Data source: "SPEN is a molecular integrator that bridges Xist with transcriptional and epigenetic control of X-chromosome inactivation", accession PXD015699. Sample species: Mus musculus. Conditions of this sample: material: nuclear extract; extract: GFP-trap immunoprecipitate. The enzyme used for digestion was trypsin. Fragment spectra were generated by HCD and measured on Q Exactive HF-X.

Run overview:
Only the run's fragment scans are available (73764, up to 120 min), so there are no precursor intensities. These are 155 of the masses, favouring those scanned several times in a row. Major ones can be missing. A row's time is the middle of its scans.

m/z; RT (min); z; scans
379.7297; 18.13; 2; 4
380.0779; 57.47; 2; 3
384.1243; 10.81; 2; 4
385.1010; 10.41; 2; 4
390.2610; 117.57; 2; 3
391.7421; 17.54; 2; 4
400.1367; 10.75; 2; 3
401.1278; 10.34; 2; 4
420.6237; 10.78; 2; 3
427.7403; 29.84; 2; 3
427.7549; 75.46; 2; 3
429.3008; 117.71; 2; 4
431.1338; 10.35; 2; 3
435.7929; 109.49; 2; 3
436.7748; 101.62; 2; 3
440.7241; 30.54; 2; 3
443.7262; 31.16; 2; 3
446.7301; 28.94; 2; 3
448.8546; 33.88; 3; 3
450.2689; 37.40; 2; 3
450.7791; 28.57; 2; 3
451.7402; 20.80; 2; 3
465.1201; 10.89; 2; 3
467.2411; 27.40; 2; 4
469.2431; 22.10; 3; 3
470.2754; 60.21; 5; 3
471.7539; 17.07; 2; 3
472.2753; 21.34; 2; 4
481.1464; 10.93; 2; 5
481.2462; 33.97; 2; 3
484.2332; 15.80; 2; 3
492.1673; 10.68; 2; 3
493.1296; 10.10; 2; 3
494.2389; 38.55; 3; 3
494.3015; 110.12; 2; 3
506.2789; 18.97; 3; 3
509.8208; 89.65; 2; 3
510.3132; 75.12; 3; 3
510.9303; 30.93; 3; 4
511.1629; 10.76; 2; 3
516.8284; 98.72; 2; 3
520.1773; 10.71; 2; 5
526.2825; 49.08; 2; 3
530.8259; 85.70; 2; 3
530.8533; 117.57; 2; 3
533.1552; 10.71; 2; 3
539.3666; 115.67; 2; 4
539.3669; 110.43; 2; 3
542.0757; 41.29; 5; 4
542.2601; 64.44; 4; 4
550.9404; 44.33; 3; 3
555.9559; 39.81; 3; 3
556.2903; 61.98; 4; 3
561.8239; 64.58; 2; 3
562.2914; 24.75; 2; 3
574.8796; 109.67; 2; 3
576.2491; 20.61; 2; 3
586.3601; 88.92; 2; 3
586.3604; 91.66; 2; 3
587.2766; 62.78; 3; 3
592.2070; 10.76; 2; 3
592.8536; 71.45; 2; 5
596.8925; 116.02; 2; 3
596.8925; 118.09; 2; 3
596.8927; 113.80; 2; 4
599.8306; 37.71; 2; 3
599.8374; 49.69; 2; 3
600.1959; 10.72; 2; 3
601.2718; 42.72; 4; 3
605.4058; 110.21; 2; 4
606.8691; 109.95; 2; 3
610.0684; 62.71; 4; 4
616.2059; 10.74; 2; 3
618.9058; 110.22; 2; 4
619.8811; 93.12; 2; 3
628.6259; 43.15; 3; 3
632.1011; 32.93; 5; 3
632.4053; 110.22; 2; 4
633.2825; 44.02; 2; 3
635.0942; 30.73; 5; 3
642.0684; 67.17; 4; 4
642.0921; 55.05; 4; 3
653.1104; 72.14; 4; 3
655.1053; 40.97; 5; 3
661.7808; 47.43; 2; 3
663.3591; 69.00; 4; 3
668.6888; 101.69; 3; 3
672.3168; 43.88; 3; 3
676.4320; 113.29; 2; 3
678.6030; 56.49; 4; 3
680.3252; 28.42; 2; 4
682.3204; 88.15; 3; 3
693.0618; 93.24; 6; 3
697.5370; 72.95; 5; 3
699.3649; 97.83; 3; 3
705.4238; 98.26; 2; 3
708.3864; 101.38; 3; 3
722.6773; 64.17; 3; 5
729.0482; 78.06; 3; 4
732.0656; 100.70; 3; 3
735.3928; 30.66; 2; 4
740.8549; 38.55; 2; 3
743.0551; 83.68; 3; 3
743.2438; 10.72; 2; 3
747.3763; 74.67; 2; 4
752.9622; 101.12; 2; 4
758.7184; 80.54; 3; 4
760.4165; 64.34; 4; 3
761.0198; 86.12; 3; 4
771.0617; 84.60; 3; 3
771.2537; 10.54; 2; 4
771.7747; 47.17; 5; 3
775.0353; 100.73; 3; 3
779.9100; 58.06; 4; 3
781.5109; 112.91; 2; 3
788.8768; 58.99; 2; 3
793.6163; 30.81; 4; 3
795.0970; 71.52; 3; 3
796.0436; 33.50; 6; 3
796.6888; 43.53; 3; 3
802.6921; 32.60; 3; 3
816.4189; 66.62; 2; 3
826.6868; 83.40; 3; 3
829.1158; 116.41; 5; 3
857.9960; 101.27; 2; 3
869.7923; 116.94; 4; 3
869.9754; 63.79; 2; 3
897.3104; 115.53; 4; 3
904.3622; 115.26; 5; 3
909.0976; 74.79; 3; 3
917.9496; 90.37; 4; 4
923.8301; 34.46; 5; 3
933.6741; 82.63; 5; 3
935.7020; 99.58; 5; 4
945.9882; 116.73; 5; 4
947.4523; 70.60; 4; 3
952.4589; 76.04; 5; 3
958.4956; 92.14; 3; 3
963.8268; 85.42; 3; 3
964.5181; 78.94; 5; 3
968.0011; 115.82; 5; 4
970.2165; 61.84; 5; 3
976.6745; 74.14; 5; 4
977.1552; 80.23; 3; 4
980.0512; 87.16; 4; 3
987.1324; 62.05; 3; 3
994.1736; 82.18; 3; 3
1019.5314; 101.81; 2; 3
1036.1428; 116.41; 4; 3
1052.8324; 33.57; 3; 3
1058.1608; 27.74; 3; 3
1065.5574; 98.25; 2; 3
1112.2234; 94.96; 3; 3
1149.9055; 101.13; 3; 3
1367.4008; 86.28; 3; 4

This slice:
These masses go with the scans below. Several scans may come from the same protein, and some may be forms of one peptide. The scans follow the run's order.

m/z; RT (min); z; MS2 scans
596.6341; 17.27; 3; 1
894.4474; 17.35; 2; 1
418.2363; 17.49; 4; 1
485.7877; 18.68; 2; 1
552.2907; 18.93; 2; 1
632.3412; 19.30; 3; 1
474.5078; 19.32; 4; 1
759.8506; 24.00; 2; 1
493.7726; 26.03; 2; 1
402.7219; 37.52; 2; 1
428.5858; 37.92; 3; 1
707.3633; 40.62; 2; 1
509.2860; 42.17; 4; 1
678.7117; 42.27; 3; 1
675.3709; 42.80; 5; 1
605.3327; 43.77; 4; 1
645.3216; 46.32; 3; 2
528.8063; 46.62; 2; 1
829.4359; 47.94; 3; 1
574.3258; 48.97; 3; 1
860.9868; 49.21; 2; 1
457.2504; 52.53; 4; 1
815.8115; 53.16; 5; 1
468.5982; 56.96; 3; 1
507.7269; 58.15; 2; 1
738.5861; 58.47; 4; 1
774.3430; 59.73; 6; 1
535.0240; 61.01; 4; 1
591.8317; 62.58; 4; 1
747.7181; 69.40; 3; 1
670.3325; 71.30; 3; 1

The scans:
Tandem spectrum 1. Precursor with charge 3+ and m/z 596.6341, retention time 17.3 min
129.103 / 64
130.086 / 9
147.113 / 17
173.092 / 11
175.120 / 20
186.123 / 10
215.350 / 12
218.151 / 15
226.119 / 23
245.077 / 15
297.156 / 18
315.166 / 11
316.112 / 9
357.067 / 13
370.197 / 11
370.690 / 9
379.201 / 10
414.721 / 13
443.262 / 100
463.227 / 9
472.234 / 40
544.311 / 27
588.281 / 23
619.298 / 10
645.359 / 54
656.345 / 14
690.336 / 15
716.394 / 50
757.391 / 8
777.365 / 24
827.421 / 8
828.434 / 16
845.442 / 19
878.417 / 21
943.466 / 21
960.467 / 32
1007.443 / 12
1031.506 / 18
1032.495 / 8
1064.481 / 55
Ranked matches: {"RKQNETADEATTPQAK": "almost certain, 99%"}
From: Nucleolar and coiled-body phosphoprotein 1 (Nolc1, E9Q5C9)
Assigned peaks:
y4: 443.262
y1-H2O: 129.103
y6: 645.359
y7: 716.394
b8(2+): 472.234
y9: 960.467
y5: 544.311
b14-NH3(2+): 777.365
int PQ: 226.119
b8: 943.466
y8: 845.442
int PQA: 297.156
y10: 1031.506
y1: 147.113
b7: 828.434
int DE: 245.077
y2: 218.151
b5: 656.345
b7(2+): 414.721
int TA: 173.092
b6-H2O(2+): 370.197
b6(2+): 379.201
y1-NH3: 130.086
b8-H2O(2+): 463.227
b6-NH3(2+): 370.690
b6: 757.391
y8-H2O: 827.421
Likely interfering peptide: KGETSAANMQR (2+, m/z 596.79): y1 175.120, b2 186.123, b3 315.166, y5 619.298, y6 690.336, y8 878.417, y10 1064.481

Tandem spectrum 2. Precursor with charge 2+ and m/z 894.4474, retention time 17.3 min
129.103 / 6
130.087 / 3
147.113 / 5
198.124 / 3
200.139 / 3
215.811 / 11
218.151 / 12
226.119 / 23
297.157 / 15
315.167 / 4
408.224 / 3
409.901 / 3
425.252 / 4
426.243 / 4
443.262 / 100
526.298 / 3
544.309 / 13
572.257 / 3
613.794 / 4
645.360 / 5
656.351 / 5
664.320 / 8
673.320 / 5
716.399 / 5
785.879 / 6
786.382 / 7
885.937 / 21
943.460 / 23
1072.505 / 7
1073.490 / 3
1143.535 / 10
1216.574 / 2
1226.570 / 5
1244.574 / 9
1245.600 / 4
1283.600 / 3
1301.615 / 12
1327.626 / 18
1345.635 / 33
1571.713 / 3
Same neutral mass as scan 1, in a different charge state and at about the same time. Shared peaks include that scan's b5, b8, y1, y2, y4, y5, y6 and y7.
Ranked matches: {"RKQNETADEATTPQAK": "almost certain, 99%"}
From: Nucleolar and coiled-body phosphoprotein 1 (Nolc1, E9Q5C9)
Assigned peaks:
y4: 443.262
b12: 1345.635
int PQ: 226.119
b8: 943.460
prec-NH3(2+): 885.937
b12-H2O: 1327.626
int PQA: 297.157
y5: 544.309
y2: 218.151
b10: 1143.535
b12-H2O(2+): 664.320
b9: 1072.505
b14(2+) M+1: 786.382
y1-H2O: 129.103
b14(2+): 785.879
b12(2+): 673.320
y6: 645.360
b5: 656.351
b11-H2O: 1226.570
y7: 716.399
y1: 147.113
y4-H2O: 425.252
b11-H2O(2+): 613.794
y1-NH3: 130.087
y2-H2O: 200.139
y5-H2O: 526.298
int PQ-CO: 198.124

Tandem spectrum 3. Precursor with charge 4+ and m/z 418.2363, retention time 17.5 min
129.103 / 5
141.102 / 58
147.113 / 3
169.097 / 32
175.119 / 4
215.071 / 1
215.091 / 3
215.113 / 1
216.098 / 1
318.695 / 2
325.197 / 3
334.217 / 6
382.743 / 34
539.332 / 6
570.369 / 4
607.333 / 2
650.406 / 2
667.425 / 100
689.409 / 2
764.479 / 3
Ranked matches: no confident match

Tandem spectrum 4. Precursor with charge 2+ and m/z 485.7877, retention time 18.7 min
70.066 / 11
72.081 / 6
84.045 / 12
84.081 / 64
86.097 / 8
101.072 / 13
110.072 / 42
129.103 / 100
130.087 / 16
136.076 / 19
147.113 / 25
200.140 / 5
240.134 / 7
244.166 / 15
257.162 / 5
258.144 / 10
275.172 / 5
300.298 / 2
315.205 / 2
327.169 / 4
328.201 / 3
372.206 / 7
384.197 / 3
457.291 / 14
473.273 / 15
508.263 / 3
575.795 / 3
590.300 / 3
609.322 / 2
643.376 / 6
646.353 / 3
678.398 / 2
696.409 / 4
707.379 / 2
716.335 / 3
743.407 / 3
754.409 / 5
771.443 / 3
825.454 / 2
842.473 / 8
Ranked matches: {"KAQGLPTQK": "almost certain, 99%"}
From: Nucleolar and coiled-body phosphoprotein 1 (Nolc1, E9Q5C9)
Assigned peaks:
y1-H2O: 129.103
K-NH3 immonium: 84.081
y1: 147.113
y1-NH3: 130.087
y4: 473.273
Q immonium: 101.072
Q-NH3 immonium: 84.045
P immonium: 70.066
y2-NH3: 258.144
L/I immonium: 86.097
y8: 842.473
y6: 643.376
y7-NH3: 754.409
b2: 200.140
y2: 275.172
y2-H2O: 257.162
b7: 696.409
int PTQ: 327.169
b3: 328.201
y7: 771.443
b7-H2O: 678.398
y8-NH3: 825.454

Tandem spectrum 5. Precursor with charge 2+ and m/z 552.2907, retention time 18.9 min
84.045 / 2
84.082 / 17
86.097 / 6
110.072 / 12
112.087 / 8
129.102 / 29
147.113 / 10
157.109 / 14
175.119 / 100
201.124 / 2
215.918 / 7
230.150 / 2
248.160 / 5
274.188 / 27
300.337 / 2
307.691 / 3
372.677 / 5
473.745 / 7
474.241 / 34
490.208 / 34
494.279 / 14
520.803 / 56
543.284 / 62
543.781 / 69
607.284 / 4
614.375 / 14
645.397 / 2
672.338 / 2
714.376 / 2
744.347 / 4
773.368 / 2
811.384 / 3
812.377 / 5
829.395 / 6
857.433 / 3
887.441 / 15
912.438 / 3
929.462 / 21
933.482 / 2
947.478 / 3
Ranked matches: {"RSMDVPSRR": "highly likely, 85%"}
From: U2 snRNP-associated SURP motif-containing protein (U2surp, Q6NV83)
Assigned peaks:
y1: 175.119
prec-NH3(2+): 543.781
prec-H2O(2+): 543.284
y8(2+): 474.241
b4: 490.208
b8: 929.462
y1-H2O: 157.109
y5: 614.375
R-NH3 immonium: 112.087
b8-NH3: 912.438
y8: 947.478
y5(2+): 307.691
b7: 773.368

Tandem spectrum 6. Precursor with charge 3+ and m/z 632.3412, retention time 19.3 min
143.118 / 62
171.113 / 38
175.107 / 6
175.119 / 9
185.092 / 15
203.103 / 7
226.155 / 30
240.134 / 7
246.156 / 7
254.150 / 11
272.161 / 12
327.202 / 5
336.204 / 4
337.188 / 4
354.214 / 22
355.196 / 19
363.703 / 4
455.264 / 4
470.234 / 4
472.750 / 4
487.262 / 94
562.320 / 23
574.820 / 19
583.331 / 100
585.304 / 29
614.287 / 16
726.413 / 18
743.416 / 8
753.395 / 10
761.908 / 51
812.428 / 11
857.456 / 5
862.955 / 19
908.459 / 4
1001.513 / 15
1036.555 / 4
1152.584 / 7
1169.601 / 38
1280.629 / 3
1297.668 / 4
Ranked matches: {"AVTTPKQPAGSNQKPQSR": "almost certain, 99%"}
From: Nucleolar and coiled-body phosphoprotein 1 (Nolc1, E9Q5C9)
Assigned peaks:
y4: 487.262
a2: 143.118
y14(2+): 761.908
b2: 171.113
y11: 1169.601
int PK: 226.155
y11(2+): 585.304
int PKQ: 354.214
y16(2+): 862.955
b4-H2O: 355.196
b7: 726.413
int TT-H2O: 185.092
y9: 1001.513
b3: 272.161
y15(2+): 812.428
b3-H2O: 254.150
y1: 175.119
y6: 743.416
int TT: 203.103
int TT-CO: 175.107
y7: 857.456
int TPK: 327.202
y12: 1297.668
y4-NH3: 470.234
int TPKQ: 455.264
y6-NH3(2+): 363.703
y8(2+): 472.750
y12-NH3: 1280.629

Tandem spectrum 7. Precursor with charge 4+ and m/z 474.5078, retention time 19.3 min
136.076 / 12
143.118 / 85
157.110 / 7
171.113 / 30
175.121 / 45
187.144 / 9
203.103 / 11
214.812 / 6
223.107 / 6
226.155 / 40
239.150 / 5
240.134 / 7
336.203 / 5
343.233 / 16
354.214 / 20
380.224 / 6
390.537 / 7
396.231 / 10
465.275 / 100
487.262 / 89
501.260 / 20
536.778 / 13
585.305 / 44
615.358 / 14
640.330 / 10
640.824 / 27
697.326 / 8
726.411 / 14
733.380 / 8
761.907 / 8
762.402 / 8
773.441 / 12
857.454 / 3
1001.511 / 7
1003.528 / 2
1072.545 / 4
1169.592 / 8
The same neutral mass as scan 6, at another charge and at about the same time. The peaks in common include that scan's b7, y1, y4, y7, y9, y11, y11(2+) and y14(2+).
Ranked matches: {"AVTTPKQPAGSNQKPQSR": "almost certain, 99%"}
From: Nucleolar and coiled-body phosphoprotein 1 (Nolc1, E9Q5C9)
Assigned peaks:
y4: 487.262
a2: 143.118
y1: 175.121
y11(2+): 585.305
int PK: 226.155
b2: 171.113
y9(2+): 501.260
int PKQ: 354.214
b7: 726.411
y5: 615.358
y10(2+): 536.778
int TT: 203.103
y12-H2O(2+): 640.330
y14(2+) M+1: 762.402
y11: 1169.592
y14(2+): 761.907
y11(3+): 390.537
y1-H2O: 157.110
y9: 1001.511
y10: 1072.545
y7: 857.454

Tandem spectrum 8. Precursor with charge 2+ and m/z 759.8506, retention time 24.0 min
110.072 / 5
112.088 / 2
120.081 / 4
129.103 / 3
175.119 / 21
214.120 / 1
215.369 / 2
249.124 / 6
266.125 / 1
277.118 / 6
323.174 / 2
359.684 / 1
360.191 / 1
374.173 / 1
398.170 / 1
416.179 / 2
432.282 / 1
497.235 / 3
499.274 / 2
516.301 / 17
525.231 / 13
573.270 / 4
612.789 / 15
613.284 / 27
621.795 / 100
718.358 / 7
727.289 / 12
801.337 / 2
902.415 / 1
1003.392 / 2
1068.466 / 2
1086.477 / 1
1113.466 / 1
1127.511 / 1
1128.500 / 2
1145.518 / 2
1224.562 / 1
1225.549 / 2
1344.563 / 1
Ranked matches: {"FEPPQSDSDGQRR": "highly likely, 90%"}
From: U2 snRNP-associated SURP motif-containing protein (U2surp, Q6NV83)
Assigned peaks:
y11(2+): 621.795
y11-NH3(2+): 613.284
y1: 175.119
y4: 516.301
y11-H2O(2+): 612.789
int PPQSD: 525.231
y6: 718.358
b2: 277.118
a2: 249.124
y10(2+): 573.270
F immonium: 120.081
int PPQ: 323.174
b9: 1003.392
y10-NH3: 1128.500
b7: 801.337
R-NH3 immonium: 112.088
y11-NH3: 1225.549
y10: 1145.518
y4-NH3: 499.274
y6(2+): 359.684
b12: 1344.563
y11-H2O: 1224.562
y10-H2O: 1127.511
b3: 374.173
y8-H2O: 902.415

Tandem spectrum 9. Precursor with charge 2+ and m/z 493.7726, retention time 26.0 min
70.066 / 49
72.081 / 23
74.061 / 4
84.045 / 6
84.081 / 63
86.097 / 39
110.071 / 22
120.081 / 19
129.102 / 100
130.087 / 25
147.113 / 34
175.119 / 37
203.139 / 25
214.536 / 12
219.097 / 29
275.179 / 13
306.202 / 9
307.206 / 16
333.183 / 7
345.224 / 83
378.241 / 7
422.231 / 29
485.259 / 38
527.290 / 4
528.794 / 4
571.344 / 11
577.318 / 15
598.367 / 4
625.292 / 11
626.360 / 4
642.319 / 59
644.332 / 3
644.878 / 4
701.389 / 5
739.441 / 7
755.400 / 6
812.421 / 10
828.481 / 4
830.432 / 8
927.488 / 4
Ranked matches: {"REQLDLGR": "almost certain, 99%"}
From: LIM domain only 7 (Lmo7, E9PYF4)
Assigned peaks:
y3: 345.224
b5: 642.319
L/I immonium: 86.097
prec-NH3(2+): 485.259
y1: 175.119
b5-NH3: 625.292
b7: 812.421
y7: 830.432
E-H2O immonium: 84.045
b6: 755.400
y6: 701.389
b4: 527.290

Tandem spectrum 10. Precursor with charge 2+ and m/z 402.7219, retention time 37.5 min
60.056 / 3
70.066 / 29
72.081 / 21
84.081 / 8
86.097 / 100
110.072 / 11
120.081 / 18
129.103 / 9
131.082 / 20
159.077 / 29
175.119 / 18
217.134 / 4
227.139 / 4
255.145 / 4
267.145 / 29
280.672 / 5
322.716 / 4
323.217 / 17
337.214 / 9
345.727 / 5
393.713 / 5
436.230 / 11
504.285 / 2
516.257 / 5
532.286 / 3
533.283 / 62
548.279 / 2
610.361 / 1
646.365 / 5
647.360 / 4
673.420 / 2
Ranked matches: {"SALPFNR": "highly likely, 95%"}
From: LIM domain only 7 (Lmo7, E9PYF4)
Assigned peaks:
L/I immonium: 86.097
y4: 533.283
P immonium: 70.066
b2: 159.077
y4(2+): 267.145
a2: 131.082
F immonium: 120.081
y1: 175.119
y3: 436.230
y5: 646.365
prec-H2O(2+): 393.713
y4-NH3: 516.257

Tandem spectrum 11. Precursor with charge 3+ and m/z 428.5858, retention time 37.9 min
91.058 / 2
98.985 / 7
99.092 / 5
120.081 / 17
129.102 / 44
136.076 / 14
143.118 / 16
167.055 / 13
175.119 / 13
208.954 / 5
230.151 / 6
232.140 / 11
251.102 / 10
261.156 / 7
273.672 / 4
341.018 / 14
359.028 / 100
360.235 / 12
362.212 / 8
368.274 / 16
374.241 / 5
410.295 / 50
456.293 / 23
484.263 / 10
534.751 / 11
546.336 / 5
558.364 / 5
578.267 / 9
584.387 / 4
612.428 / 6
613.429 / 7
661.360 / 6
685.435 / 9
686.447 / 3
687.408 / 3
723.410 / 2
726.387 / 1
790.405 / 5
Ranked matches: {"ARQQLEALLNK": "highly likely, 90%"}
From: N-alpha-acetyltransferase 38, NatC auxiliary subunit (Naa38, Q9D2U5)
Assigned peaks:
y1-H2O: 129.102
b4: 484.263
y2: 261.156
y3: 374.241
y5: 558.364
y6: 687.408
b6: 726.387

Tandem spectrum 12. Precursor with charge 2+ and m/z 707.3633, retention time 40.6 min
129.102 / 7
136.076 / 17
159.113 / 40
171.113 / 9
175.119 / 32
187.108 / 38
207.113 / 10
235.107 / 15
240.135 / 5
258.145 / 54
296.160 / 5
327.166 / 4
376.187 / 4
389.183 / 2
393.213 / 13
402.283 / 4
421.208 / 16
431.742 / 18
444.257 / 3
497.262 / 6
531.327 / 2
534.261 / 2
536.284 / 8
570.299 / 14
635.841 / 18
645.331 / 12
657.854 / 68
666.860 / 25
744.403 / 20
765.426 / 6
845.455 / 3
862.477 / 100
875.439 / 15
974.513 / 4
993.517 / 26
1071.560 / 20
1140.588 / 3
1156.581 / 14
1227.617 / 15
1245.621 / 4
Ranked matches: {"SVAYMPYAEVKR": "almost certain, 99%"}
From: Nuclear receptor co-repressor 1 (Ncor1, Q3UV08)
Assigned peaks:
y7: 862.477
b3: 258.145
a2: 159.113
b2: 187.108
y1: 175.119
y8: 993.517
y7(2+): 431.742
Y immonium: 136.076
b4: 421.208
int AY: 235.107
y10: 1227.617
y9: 1156.581
a4: 393.213
int AY-CO: 207.113
int VA: 171.113
y8(2+): 497.262
y6: 765.426
b3-H2O: 240.135
y3: 402.283
y7-NH3: 845.455
y4: 531.327

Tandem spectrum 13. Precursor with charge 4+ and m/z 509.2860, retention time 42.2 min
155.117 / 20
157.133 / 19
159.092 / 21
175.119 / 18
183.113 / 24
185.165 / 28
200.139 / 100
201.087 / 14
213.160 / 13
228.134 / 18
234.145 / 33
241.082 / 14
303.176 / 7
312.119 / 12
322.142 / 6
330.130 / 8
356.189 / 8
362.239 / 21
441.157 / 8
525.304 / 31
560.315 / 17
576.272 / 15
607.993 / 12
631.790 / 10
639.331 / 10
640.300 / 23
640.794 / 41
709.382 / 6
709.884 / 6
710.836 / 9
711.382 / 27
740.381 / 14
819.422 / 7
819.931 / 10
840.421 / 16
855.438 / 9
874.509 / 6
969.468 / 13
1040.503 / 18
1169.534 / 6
Ranked matches: {"VLALGYKELGHLTHQQAR": "highly likely, 90%"}
From: Endoplasmic reticulum transmembrane helix translocase (Atp13a1, Q9EPE9)
Assigned peaks:
a2: 185.165
y1: 175.119
y6: 740.381
b2: 213.160
y16(3+): 607.993
y14(2+) M+1: 819.931
y5: 639.331
y14(2+): 819.422
b8: 874.509
y12(2+) M+1: 709.884
y12(2+): 709.382

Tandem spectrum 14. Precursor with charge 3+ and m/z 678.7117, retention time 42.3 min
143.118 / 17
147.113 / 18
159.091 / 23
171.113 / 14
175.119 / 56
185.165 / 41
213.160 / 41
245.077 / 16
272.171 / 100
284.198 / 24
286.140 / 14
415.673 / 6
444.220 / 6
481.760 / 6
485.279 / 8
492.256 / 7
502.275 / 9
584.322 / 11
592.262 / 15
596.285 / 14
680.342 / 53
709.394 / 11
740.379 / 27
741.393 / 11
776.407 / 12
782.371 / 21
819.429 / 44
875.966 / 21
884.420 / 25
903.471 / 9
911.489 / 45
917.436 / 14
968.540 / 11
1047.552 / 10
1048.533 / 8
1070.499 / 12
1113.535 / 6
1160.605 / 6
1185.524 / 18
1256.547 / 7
The same neutral mass as scan 13, at another charge and at about the same time. Shared peaks include scan 13's b2, y1, y6, y12(2+) and y14(2+).
Ranked matches: {"VLALGYKELGHLTHQQAR": "highly likely, 90%"}
From: Endoplasmic reticulum transmembrane helix translocase (Atp13a1, Q9EPE9)
Assigned peaks:
y1: 175.119
y16(2+): 911.489
y14(2+): 819.429
b2: 213.160
a2: 185.165
y6: 740.379
b3: 284.198
y15(2+): 875.966
int LG-CO: 143.118
int LG: 171.113
y12(2+): 709.394
y9: 1047.552
y4: 502.275

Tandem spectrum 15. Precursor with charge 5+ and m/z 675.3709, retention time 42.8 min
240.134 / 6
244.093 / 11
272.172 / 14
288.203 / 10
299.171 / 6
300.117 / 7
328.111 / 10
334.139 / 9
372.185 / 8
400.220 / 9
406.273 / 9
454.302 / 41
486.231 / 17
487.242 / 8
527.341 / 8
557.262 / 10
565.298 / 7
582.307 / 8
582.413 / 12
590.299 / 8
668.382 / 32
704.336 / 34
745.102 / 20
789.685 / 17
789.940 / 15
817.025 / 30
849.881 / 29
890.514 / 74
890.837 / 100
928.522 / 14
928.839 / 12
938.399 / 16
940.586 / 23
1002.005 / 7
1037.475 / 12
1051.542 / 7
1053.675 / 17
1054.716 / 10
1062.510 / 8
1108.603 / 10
Ranked matches: {"FADQKNPPNQSSNERPPSLLVIETKKPPLK": "highly likely, 90%"}
From: U2 snRNP-associated SURP motif-containing protein (U2surp, Q6NV83)
Assigned peaks:
y24(3+): 890.514
y4: 454.302
b6: 704.336
y8: 940.586
y20(3+): 745.102
y9: 1053.675
int DQKN: 486.231
y25(3+): 928.522
b3: 334.139
y7(2+): 406.273
b5: 590.299
y9(2+): 527.341

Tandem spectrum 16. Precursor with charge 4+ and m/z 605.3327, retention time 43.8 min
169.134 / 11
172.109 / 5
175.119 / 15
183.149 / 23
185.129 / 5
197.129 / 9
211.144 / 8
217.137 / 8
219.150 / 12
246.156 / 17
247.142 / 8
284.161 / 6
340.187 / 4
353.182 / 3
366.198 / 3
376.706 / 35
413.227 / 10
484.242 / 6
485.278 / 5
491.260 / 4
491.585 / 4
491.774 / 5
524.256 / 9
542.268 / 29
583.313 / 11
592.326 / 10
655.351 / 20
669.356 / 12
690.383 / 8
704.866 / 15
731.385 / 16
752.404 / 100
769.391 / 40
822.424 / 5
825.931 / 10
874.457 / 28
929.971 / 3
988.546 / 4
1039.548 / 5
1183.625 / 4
Ranked matches: {"GVAGLRDGKEVTPVSSIPIETHR": "highly likely, 90%"}
From: Endoplasmic reticulum transmembrane helix translocase (Atp13a1, Q9EPE9)
Assigned peaks:
y6: 752.404
y6(2+): 376.706
y4: 542.268
int IP-CO: 183.149
y5: 655.351
y1: 175.119
b12-H2O(2+): 583.313
int PV-CO: 169.134
y3: 413.227
b12(2+): 592.326
int PV: 197.129
y4-H2O: 524.256
int IP: 211.144
b14(2+): 690.383
int PVS: 284.161
y9: 1039.548
b12: 1183.625
int PIE: 340.187

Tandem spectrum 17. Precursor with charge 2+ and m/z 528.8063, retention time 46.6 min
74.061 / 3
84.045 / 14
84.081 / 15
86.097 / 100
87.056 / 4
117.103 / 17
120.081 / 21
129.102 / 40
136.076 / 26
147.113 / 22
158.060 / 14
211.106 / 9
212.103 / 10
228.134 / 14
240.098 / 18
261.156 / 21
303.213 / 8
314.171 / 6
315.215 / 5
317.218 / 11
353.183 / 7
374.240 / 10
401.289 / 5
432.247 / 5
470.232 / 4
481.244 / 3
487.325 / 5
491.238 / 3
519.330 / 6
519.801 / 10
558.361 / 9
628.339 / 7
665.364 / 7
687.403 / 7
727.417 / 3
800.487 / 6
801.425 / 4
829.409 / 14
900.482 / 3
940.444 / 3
Against scan 11, this peptide measures about 227.14 Da lighter. Recurring here: that scan's y2, y3, y5 and y6.
Ranked matches: {"QQLEALLNK": "almost certain, 99%"}
From: N-alpha-acetyltransferase 38, NatC auxiliary subunit (Naa38, Q9D2U5)
Assigned peaks:
L/I immonium: 86.097
y1-H2O: 129.102
y1: 147.113
y2: 261.156
b2-NH3: 240.098
K-NH3 immonium: 84.081
int LN: 228.134
E-H2O immonium: 84.045
prec-H2O(2+): 519.801
y3: 374.240
y5: 558.361
y6: 687.403
b6-H2O: 665.364
b3-NH3: 353.183
y7: 800.487
int LEA: 314.171
y4: 487.325
N immonium: 87.056
b4-H2O: 481.244

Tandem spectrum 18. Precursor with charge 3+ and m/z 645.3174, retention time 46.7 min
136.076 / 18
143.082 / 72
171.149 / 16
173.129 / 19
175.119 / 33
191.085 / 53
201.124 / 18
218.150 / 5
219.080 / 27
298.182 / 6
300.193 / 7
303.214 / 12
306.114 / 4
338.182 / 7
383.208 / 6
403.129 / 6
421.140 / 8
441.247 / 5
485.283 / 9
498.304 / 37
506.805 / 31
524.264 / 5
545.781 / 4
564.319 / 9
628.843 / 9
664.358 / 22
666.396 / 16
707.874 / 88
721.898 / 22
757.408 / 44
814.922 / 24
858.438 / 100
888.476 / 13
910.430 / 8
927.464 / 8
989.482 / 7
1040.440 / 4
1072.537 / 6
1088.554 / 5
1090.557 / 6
Ranked matches: {"SMSDVSAEDVQNLRQVR": "almost certain, 99%"}
From: LIM domain only 7 (Lmo7, E9PYF4)
Assigned peaks:
y15(2+): 858.438
y12(2+): 707.874
a2: 191.085
y13(2+): 757.408
y1: 175.119
y8(2+): 506.805
b2: 219.080
y14(2+): 814.922
y11(2+): 664.358
y10(2+): 628.843
y9(2+): 564.319
b4: 421.140
b4-H2O: 403.129
b3: 306.114

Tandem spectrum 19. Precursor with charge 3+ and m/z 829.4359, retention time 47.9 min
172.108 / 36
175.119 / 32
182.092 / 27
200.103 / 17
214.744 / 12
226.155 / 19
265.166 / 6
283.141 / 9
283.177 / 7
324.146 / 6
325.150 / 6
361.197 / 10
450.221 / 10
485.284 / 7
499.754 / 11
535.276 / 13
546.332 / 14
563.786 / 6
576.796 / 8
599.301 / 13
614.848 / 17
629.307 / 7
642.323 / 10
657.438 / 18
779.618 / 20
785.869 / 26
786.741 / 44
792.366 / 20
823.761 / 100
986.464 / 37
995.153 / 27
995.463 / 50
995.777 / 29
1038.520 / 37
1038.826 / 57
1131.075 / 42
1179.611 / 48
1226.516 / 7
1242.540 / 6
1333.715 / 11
Ranked matches: {"KPGQSFQEQVEHYRDKLLQR": "highly likely, 90%"}
From: U2 snRNP-associated SURP motif-containing protein (U2surp, Q6NV83)
Assigned peaks:
prec-NH3(3+): 823.761
y19(2+): 1179.611
y19(3+): 786.741
y18(2+): 1131.075
y1: 175.119
b2: 226.155
y5: 657.438
y9(2+): 614.848
int PGQ: 283.141
b3: 283.177
b3-H2O: 265.166

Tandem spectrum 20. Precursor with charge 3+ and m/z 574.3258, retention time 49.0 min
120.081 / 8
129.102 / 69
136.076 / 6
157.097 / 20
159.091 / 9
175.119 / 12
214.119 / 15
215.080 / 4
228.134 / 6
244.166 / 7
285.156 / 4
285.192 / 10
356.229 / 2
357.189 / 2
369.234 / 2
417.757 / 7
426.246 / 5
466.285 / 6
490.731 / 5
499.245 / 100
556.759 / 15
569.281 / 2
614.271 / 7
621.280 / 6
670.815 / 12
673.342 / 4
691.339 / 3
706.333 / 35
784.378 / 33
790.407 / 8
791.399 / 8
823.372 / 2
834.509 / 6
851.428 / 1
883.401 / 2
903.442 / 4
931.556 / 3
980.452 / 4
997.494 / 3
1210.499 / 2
Ranked matches: {"KAGPYSSVPPPSVPLPK": "highly likely, 90%"}
From: Nucleolar and coiled-body phosphoprotein 1 (Nolc1, E9Q5C9)
Assigned peaks:
y1-H2O: 129.102
b8: 790.407
b3-H2O(2+): 120.081
y8(2+): 417.757
y2: 244.166
y9(2+): 466.285
Y immonium: 136.076
y8: 834.509
b7: 691.339
y9: 931.556
y7(2+): 369.234

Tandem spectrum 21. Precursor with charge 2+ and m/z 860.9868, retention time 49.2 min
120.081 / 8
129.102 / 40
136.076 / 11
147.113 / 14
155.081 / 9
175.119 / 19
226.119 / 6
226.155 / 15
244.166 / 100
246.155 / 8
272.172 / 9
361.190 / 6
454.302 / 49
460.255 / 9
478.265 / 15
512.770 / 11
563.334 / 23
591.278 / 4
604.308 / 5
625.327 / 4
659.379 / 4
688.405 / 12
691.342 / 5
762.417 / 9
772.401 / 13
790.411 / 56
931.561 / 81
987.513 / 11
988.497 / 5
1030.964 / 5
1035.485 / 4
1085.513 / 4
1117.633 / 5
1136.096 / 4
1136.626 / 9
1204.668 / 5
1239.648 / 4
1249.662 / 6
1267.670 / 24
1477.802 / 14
The same neutral mass as scan 20, in a different charge state and at about the same time. Recurring here: scan 20's b7, b8, y2 and y9.
Ranked matches: {"KAGPYSSVPPPSVPLPK": "highly likely, 90%"}
From: Nucleolar and coiled-body phosphoprotein 1 (Nolc1, E9Q5C9)
Assigned peaks:
y2: 244.166
y9: 931.561
b8: 790.411
y4: 454.302
y1-H2O: 129.102
b13: 1267.670
y2-H2O: 226.155
int PPPSV: 478.265
b15: 1477.802
y1: 147.113
b8-H2O: 772.401
Y immonium: 136.076
a8: 762.417
int GP: 155.081
b13-H2O: 1249.662
int AGP: 226.119
b7: 691.342
b6: 604.308
b13-H2O(2+): 625.327

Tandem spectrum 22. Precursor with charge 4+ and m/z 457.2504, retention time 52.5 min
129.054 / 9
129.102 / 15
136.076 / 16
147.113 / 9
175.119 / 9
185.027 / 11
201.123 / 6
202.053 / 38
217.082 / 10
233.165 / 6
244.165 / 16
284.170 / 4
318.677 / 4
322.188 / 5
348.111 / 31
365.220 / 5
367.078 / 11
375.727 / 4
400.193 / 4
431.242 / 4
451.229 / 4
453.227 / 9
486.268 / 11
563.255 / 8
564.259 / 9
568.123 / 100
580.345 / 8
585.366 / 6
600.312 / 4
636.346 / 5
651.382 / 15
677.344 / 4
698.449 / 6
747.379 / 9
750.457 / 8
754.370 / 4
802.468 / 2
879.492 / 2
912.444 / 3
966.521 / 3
Ranked matches: {"FLRDSQLSEVASKFAK": "almost certain, 99%"}
From: Nucleolar and coiled-body phosphoprotein 1 (Nolc1, E9Q5C9)
Assigned peaks:
y6: 651.382
y1-H2O: 129.102
b6: 747.379
y1: 147.113
y5: 580.345
y7: 750.457
y2-NH3: 201.123
a2: 233.165
y3: 365.220
y8-H2O(2+): 431.242
y7(2+): 375.727
y9: 966.521
y8: 879.492

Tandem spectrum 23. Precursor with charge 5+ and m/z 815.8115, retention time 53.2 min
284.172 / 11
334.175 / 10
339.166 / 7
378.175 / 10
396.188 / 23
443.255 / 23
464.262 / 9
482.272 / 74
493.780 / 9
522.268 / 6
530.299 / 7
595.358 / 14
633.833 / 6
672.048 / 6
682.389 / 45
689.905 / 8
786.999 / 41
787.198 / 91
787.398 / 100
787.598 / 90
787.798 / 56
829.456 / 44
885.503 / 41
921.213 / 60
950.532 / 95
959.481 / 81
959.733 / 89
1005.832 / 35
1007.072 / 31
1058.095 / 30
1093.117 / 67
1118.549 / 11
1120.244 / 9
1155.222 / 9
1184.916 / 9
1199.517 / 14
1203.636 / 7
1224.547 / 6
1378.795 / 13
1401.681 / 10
Ranked matches: no reliable match

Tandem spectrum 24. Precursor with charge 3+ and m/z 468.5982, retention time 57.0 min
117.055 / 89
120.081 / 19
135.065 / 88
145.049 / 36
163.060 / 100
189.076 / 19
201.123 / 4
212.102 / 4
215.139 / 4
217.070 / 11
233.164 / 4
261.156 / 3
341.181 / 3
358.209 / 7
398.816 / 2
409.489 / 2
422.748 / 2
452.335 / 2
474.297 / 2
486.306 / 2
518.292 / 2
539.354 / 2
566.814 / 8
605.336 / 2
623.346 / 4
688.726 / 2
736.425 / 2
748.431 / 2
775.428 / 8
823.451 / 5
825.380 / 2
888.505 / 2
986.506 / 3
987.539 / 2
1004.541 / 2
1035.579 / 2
Ranked matches: {"SALPFNRFLPNK": "highly likely, 90%"}
From: LIM domain only 7 (Lmo7, E9PYF4)
Assigned peaks:
F immonium: 120.081
y9(2+): 566.814
y3: 358.209
y2: 261.156
y3-NH3: 341.181
y7: 888.505
y8: 1035.579
y8(2+): 518.292

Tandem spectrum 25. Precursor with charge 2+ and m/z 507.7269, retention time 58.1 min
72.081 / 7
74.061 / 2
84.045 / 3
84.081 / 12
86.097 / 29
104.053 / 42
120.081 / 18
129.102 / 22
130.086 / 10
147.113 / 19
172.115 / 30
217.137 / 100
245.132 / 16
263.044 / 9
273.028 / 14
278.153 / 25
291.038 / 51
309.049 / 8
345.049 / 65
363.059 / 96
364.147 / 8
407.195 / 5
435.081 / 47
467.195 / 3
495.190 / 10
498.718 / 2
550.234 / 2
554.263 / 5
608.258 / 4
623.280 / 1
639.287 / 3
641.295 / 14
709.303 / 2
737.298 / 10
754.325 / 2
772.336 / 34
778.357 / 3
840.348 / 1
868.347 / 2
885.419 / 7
Ranked matches: {"MIM[Oxidation]S[Dehydrated]FEMK": "more likely than not, 75%", "M[Oxidation]IMS[Dehydrated]FEMK": "less likely, 10%"}
The fragments leave the site open.
From: U2 snRNP-associated SURP motif-containing protein (U2surp, Q6NV83)
Assigned peaks (best match):
a2: 217.137
M immonium: 104.053
L/I immonium: 86.097
y2: 278.153
y1-H2O: 129.102
y1: 147.113
F immonium: 120.081
b2: 245.132
K-NH3 immonium: 84.081
y1-NH3: 130.086
b6: 737.298
y4: 554.263
y3: 407.195
b5: 608.258
E-H2O immonium: 84.045
a6: 709.303
prec-H2O(2+): 498.718
b7: 868.347
a7: 840.348
y5: 623.280

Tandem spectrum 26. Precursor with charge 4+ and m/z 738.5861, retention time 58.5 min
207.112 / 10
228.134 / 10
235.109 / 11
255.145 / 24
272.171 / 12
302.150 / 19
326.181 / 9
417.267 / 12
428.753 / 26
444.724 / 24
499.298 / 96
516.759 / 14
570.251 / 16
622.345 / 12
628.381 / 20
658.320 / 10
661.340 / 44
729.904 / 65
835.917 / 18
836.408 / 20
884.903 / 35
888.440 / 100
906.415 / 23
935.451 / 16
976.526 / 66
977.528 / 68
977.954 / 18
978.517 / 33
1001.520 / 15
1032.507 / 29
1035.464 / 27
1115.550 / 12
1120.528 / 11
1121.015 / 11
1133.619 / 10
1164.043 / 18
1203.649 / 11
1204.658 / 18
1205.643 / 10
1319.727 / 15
Ranked matches: {"ATFSSMSGLDSVSDSGEGRGS[Phospho]PLREVSR": "less likely, 30%", "ATFSSMSGLDSVSDS[Phospho]GEGRGSPLREVSR": "less likely, 20%", "ATFSSMSGLDSVS[Phospho]DSGEGRGSPLREVSR": "less likely, 5%"}
The fragments leave the site open.
From: LIM domain only 7 (Lmo7, E9PYF4), if the peptide is right
Assigned peaks (best match):
y16(2+): 884.903
y19(2+): 1035.464
y7(2+): 428.753
b3-H2O: 302.150
y18(2+): 977.954
y16-H3PO4(2+): 835.917
y22(2+): 1164.043
y21(2+): 1120.528

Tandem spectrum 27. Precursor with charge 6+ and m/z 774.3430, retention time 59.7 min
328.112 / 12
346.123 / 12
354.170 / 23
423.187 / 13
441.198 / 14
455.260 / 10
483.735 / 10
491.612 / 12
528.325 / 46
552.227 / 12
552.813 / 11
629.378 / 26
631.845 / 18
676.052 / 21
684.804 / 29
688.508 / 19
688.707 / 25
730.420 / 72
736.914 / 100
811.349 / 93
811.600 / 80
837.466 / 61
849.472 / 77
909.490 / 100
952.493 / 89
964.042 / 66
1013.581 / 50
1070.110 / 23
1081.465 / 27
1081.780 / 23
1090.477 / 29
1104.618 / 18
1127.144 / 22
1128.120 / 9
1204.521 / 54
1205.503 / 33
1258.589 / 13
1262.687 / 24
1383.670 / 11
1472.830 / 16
Ranked matches: none found
Some peaks fit a peptide that may have been co-isolated: EIESEEQNLVTKGPAPLGTFQVTTPQRK (4+, m/z 775.16): y4 528.325, y6 730.420, y9 1104.618, y11 1262.687, y13 1472.830

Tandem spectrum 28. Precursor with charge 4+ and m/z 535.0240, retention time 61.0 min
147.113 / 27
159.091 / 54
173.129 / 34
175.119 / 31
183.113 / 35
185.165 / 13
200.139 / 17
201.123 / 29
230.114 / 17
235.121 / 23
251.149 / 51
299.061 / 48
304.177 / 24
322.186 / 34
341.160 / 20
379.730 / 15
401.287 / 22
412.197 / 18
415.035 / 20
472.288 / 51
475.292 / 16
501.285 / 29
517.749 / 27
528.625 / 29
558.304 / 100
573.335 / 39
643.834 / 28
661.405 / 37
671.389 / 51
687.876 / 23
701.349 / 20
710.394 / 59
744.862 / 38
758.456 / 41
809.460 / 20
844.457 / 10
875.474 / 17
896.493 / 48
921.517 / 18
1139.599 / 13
Ranked matches: {"KFKENDASNIDGFLGPWAK": "highly likely, 90%"}
From: Pre-mRNA-processing factor 17 (Cdc40, Q9DC48)
Assigned peaks:
y5: 558.304
W immonium: 159.091
y6: 671.389
y2-NH3: 201.123
y4: 501.285
y12-H2O(2+): 643.834
y1: 147.113
b9(2+): 517.749
int GPW: 341.160
int GPWA: 412.197
y8: 875.474
y2-H2O: 200.139

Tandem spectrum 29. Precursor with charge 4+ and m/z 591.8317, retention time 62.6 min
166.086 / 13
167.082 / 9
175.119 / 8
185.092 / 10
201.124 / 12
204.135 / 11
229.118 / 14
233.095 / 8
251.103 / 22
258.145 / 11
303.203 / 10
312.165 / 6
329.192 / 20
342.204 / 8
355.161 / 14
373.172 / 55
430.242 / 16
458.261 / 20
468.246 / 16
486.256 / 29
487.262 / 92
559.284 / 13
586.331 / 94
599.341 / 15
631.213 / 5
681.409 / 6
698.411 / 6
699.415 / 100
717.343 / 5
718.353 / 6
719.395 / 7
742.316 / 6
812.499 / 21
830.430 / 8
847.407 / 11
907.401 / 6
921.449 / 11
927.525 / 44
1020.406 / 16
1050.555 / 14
Ranked matches: {"RASGQAFELILKPPSPISEAPR": "about even, 60%"}
From: Stathmin-2 (Stmn2, P55821), if the peptide is right
Assigned peaks:
y9-H2O(2+): 468.246
y10: 1050.555
y5: 559.284
b8: 847.407
y1: 175.119

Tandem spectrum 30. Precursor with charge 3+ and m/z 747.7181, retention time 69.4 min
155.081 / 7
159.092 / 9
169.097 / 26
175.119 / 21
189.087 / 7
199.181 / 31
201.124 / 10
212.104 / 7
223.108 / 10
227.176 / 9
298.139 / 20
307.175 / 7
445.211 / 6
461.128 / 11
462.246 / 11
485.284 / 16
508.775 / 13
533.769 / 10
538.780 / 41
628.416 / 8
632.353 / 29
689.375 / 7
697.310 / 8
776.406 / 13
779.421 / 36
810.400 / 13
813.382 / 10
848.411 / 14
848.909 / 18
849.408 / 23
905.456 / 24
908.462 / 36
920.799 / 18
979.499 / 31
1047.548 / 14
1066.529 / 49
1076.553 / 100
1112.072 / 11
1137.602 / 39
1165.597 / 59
Ranked matches: {"AGGPGLERAEAGVPAEFGIWTR": "highly likely, 90%"}
From: a variant or close relative of Filamin-A (Flna, Q8BTM8)
Assigned peaks:
y9: 1076.553
b13: 1165.597
b12: 1066.529
y9(2+): 538.780
a13: 1137.602
y6: 779.421
y7: 908.462
y8: 979.499
y5: 632.353
int PA: 169.097
y1: 175.119
int PAE: 298.139
y3: 462.246
b12(2+): 533.769
W immonium: 159.092
int GGP: 212.104
int GP: 155.081
int PAEF: 445.211

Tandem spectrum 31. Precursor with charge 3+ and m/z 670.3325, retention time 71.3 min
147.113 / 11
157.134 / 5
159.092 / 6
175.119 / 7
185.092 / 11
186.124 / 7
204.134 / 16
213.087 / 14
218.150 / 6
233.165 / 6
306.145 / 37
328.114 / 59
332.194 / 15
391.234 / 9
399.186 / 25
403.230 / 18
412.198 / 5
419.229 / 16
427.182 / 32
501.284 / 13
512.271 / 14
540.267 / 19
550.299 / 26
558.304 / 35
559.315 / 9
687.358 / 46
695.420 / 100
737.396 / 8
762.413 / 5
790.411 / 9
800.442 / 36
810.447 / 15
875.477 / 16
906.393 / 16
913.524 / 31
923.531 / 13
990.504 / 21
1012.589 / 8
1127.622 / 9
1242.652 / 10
Compared with scan 28, the neutral mass is about 128.09 Da lighter. Shared peaks include that scan's y1, y4, y5 and y8.
Ranked matches: {"FKENDASNIDGFLGPWAK": "highly likely, 90%"}
From: Pre-mRNA-processing factor 17 (Cdc40, Q9DC48)
Assigned peaks:
y5: 558.304
y9: 990.504
b8: 906.393
y8: 875.477
y4: 501.284
y1: 147.113
y2: 218.150
W immonium: 159.092

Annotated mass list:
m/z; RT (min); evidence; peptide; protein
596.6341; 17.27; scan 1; RKQNETADEATTPQAK; Nolc1
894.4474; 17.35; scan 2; RKQNETADEATTPQAK; Nolc1
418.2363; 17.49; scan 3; unassigned; -
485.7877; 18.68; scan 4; KAQGLPTQK; Nolc1
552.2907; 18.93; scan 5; RSMDVPSRR; U2surp
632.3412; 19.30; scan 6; AVTTPKQPAGSNQKPQSR; Nolc1
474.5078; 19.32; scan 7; AVTTPKQPAGSNQKPQSR; Nolc1
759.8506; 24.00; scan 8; FEPPQSDSDGQRR; U2surp
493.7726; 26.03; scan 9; REQLDLGR; Lmo7
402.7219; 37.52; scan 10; SALPFNR; Lmo7
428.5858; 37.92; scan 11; ARQQLEALLNK; Naa38
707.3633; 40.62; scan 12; SVAYMPYAEVKR; Ncor1
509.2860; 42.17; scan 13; VLALGYKELGHLTHQQAR; Atp13a1
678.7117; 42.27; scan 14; VLALGYKELGHLTHQQAR; Atp13a1
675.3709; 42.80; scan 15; FADQKNPPNQSSNERPPSLLVIETKKPPLK; U2surp
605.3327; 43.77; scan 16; GVAGLRDGKEVTPVSSIPIETHR; Atp13a1
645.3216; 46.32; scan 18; SMSDVSAEDVQNLRQVR; Lmo7
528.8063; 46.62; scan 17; QQLEALLNK; Naa38
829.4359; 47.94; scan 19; KPGQSFQEQVEHYRDKLLQR; U2surp
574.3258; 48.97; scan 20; KAGPYSSVPPPSVPLPK; Nolc1
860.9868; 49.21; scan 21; KAGPYSSVPPPSVPLPK; Nolc1
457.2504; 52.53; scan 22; FLRDSQLSEVASKFAK; Nolc1
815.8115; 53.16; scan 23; unassigned; -
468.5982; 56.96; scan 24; SALPFNRFLPNK; Lmo7
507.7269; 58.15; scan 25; MIM[Oxidation]S[Dehydrated]FEMK (site uncertain); U2surp
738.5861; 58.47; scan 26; ATFSSMSGLDSVSDSGEGRGS[Phospho]PLREVSR (only a guess); Lmo7, if the peptide is right
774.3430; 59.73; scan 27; unassigned; -
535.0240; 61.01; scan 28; KFKENDASNIDGFLGPWAK; Cdc40
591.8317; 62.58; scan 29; RASGQAFELILKPPSPISEAPR (uncertain); Stmn2, if the peptide is right
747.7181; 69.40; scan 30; AGGPGLERAEAGVPAEFGIWTR; a variant or close relative of Flna
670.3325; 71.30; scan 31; FKENDASNIDGFLGPWAK; Cdc40

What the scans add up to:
- Scans 1, 2, 4, 6, 7, 20, 21 and 22: 5 peptides of Nucleolar and coiled-body phosphoprotein 1 (Nolc1, E9Q5C9). These scans cover residues 21-36, 99-107, 294-310, 408-425 and 589-604 of its 702 residues.
- Scans 5, 8, 15, 19 and 25: 5 peptides of U2 snRNP-associated SURP motif-containing protein (U2surp, Q6NV83). These scans cover residues 164-193, 231-251, 342-349 and 866-885 of its 1029 residues.
- Scans 9, 10, 18 and 24: 4 peptides of LIM domain only 7 (Lmo7, E9PYF4). These scans cover residues 254-265, 652-668 and 943-950 of its 1699 residues. Scan 26 may belong here too.
- Scans 11 and 17: 2 peptides of N-alpha-acetyltransferase 38, NatC auxiliary subunit (Naa38, Q9D2U5). These scans cover residues 41-51 of its 125 residues.
- Scans 13, 14 and 16: 2 peptides of Endoplasmic reticulum transmembrane helix translocase (Atp13a1, Q9EPE9). These scans cover residues 544-566 and 682-699 of its 1200 residues.
- Scans 28 and 31: 2 peptides of Pre-mRNA-processing factor 17 (Cdc40, Q9DC48). These scans cover residues 180-198 of its 579 residues.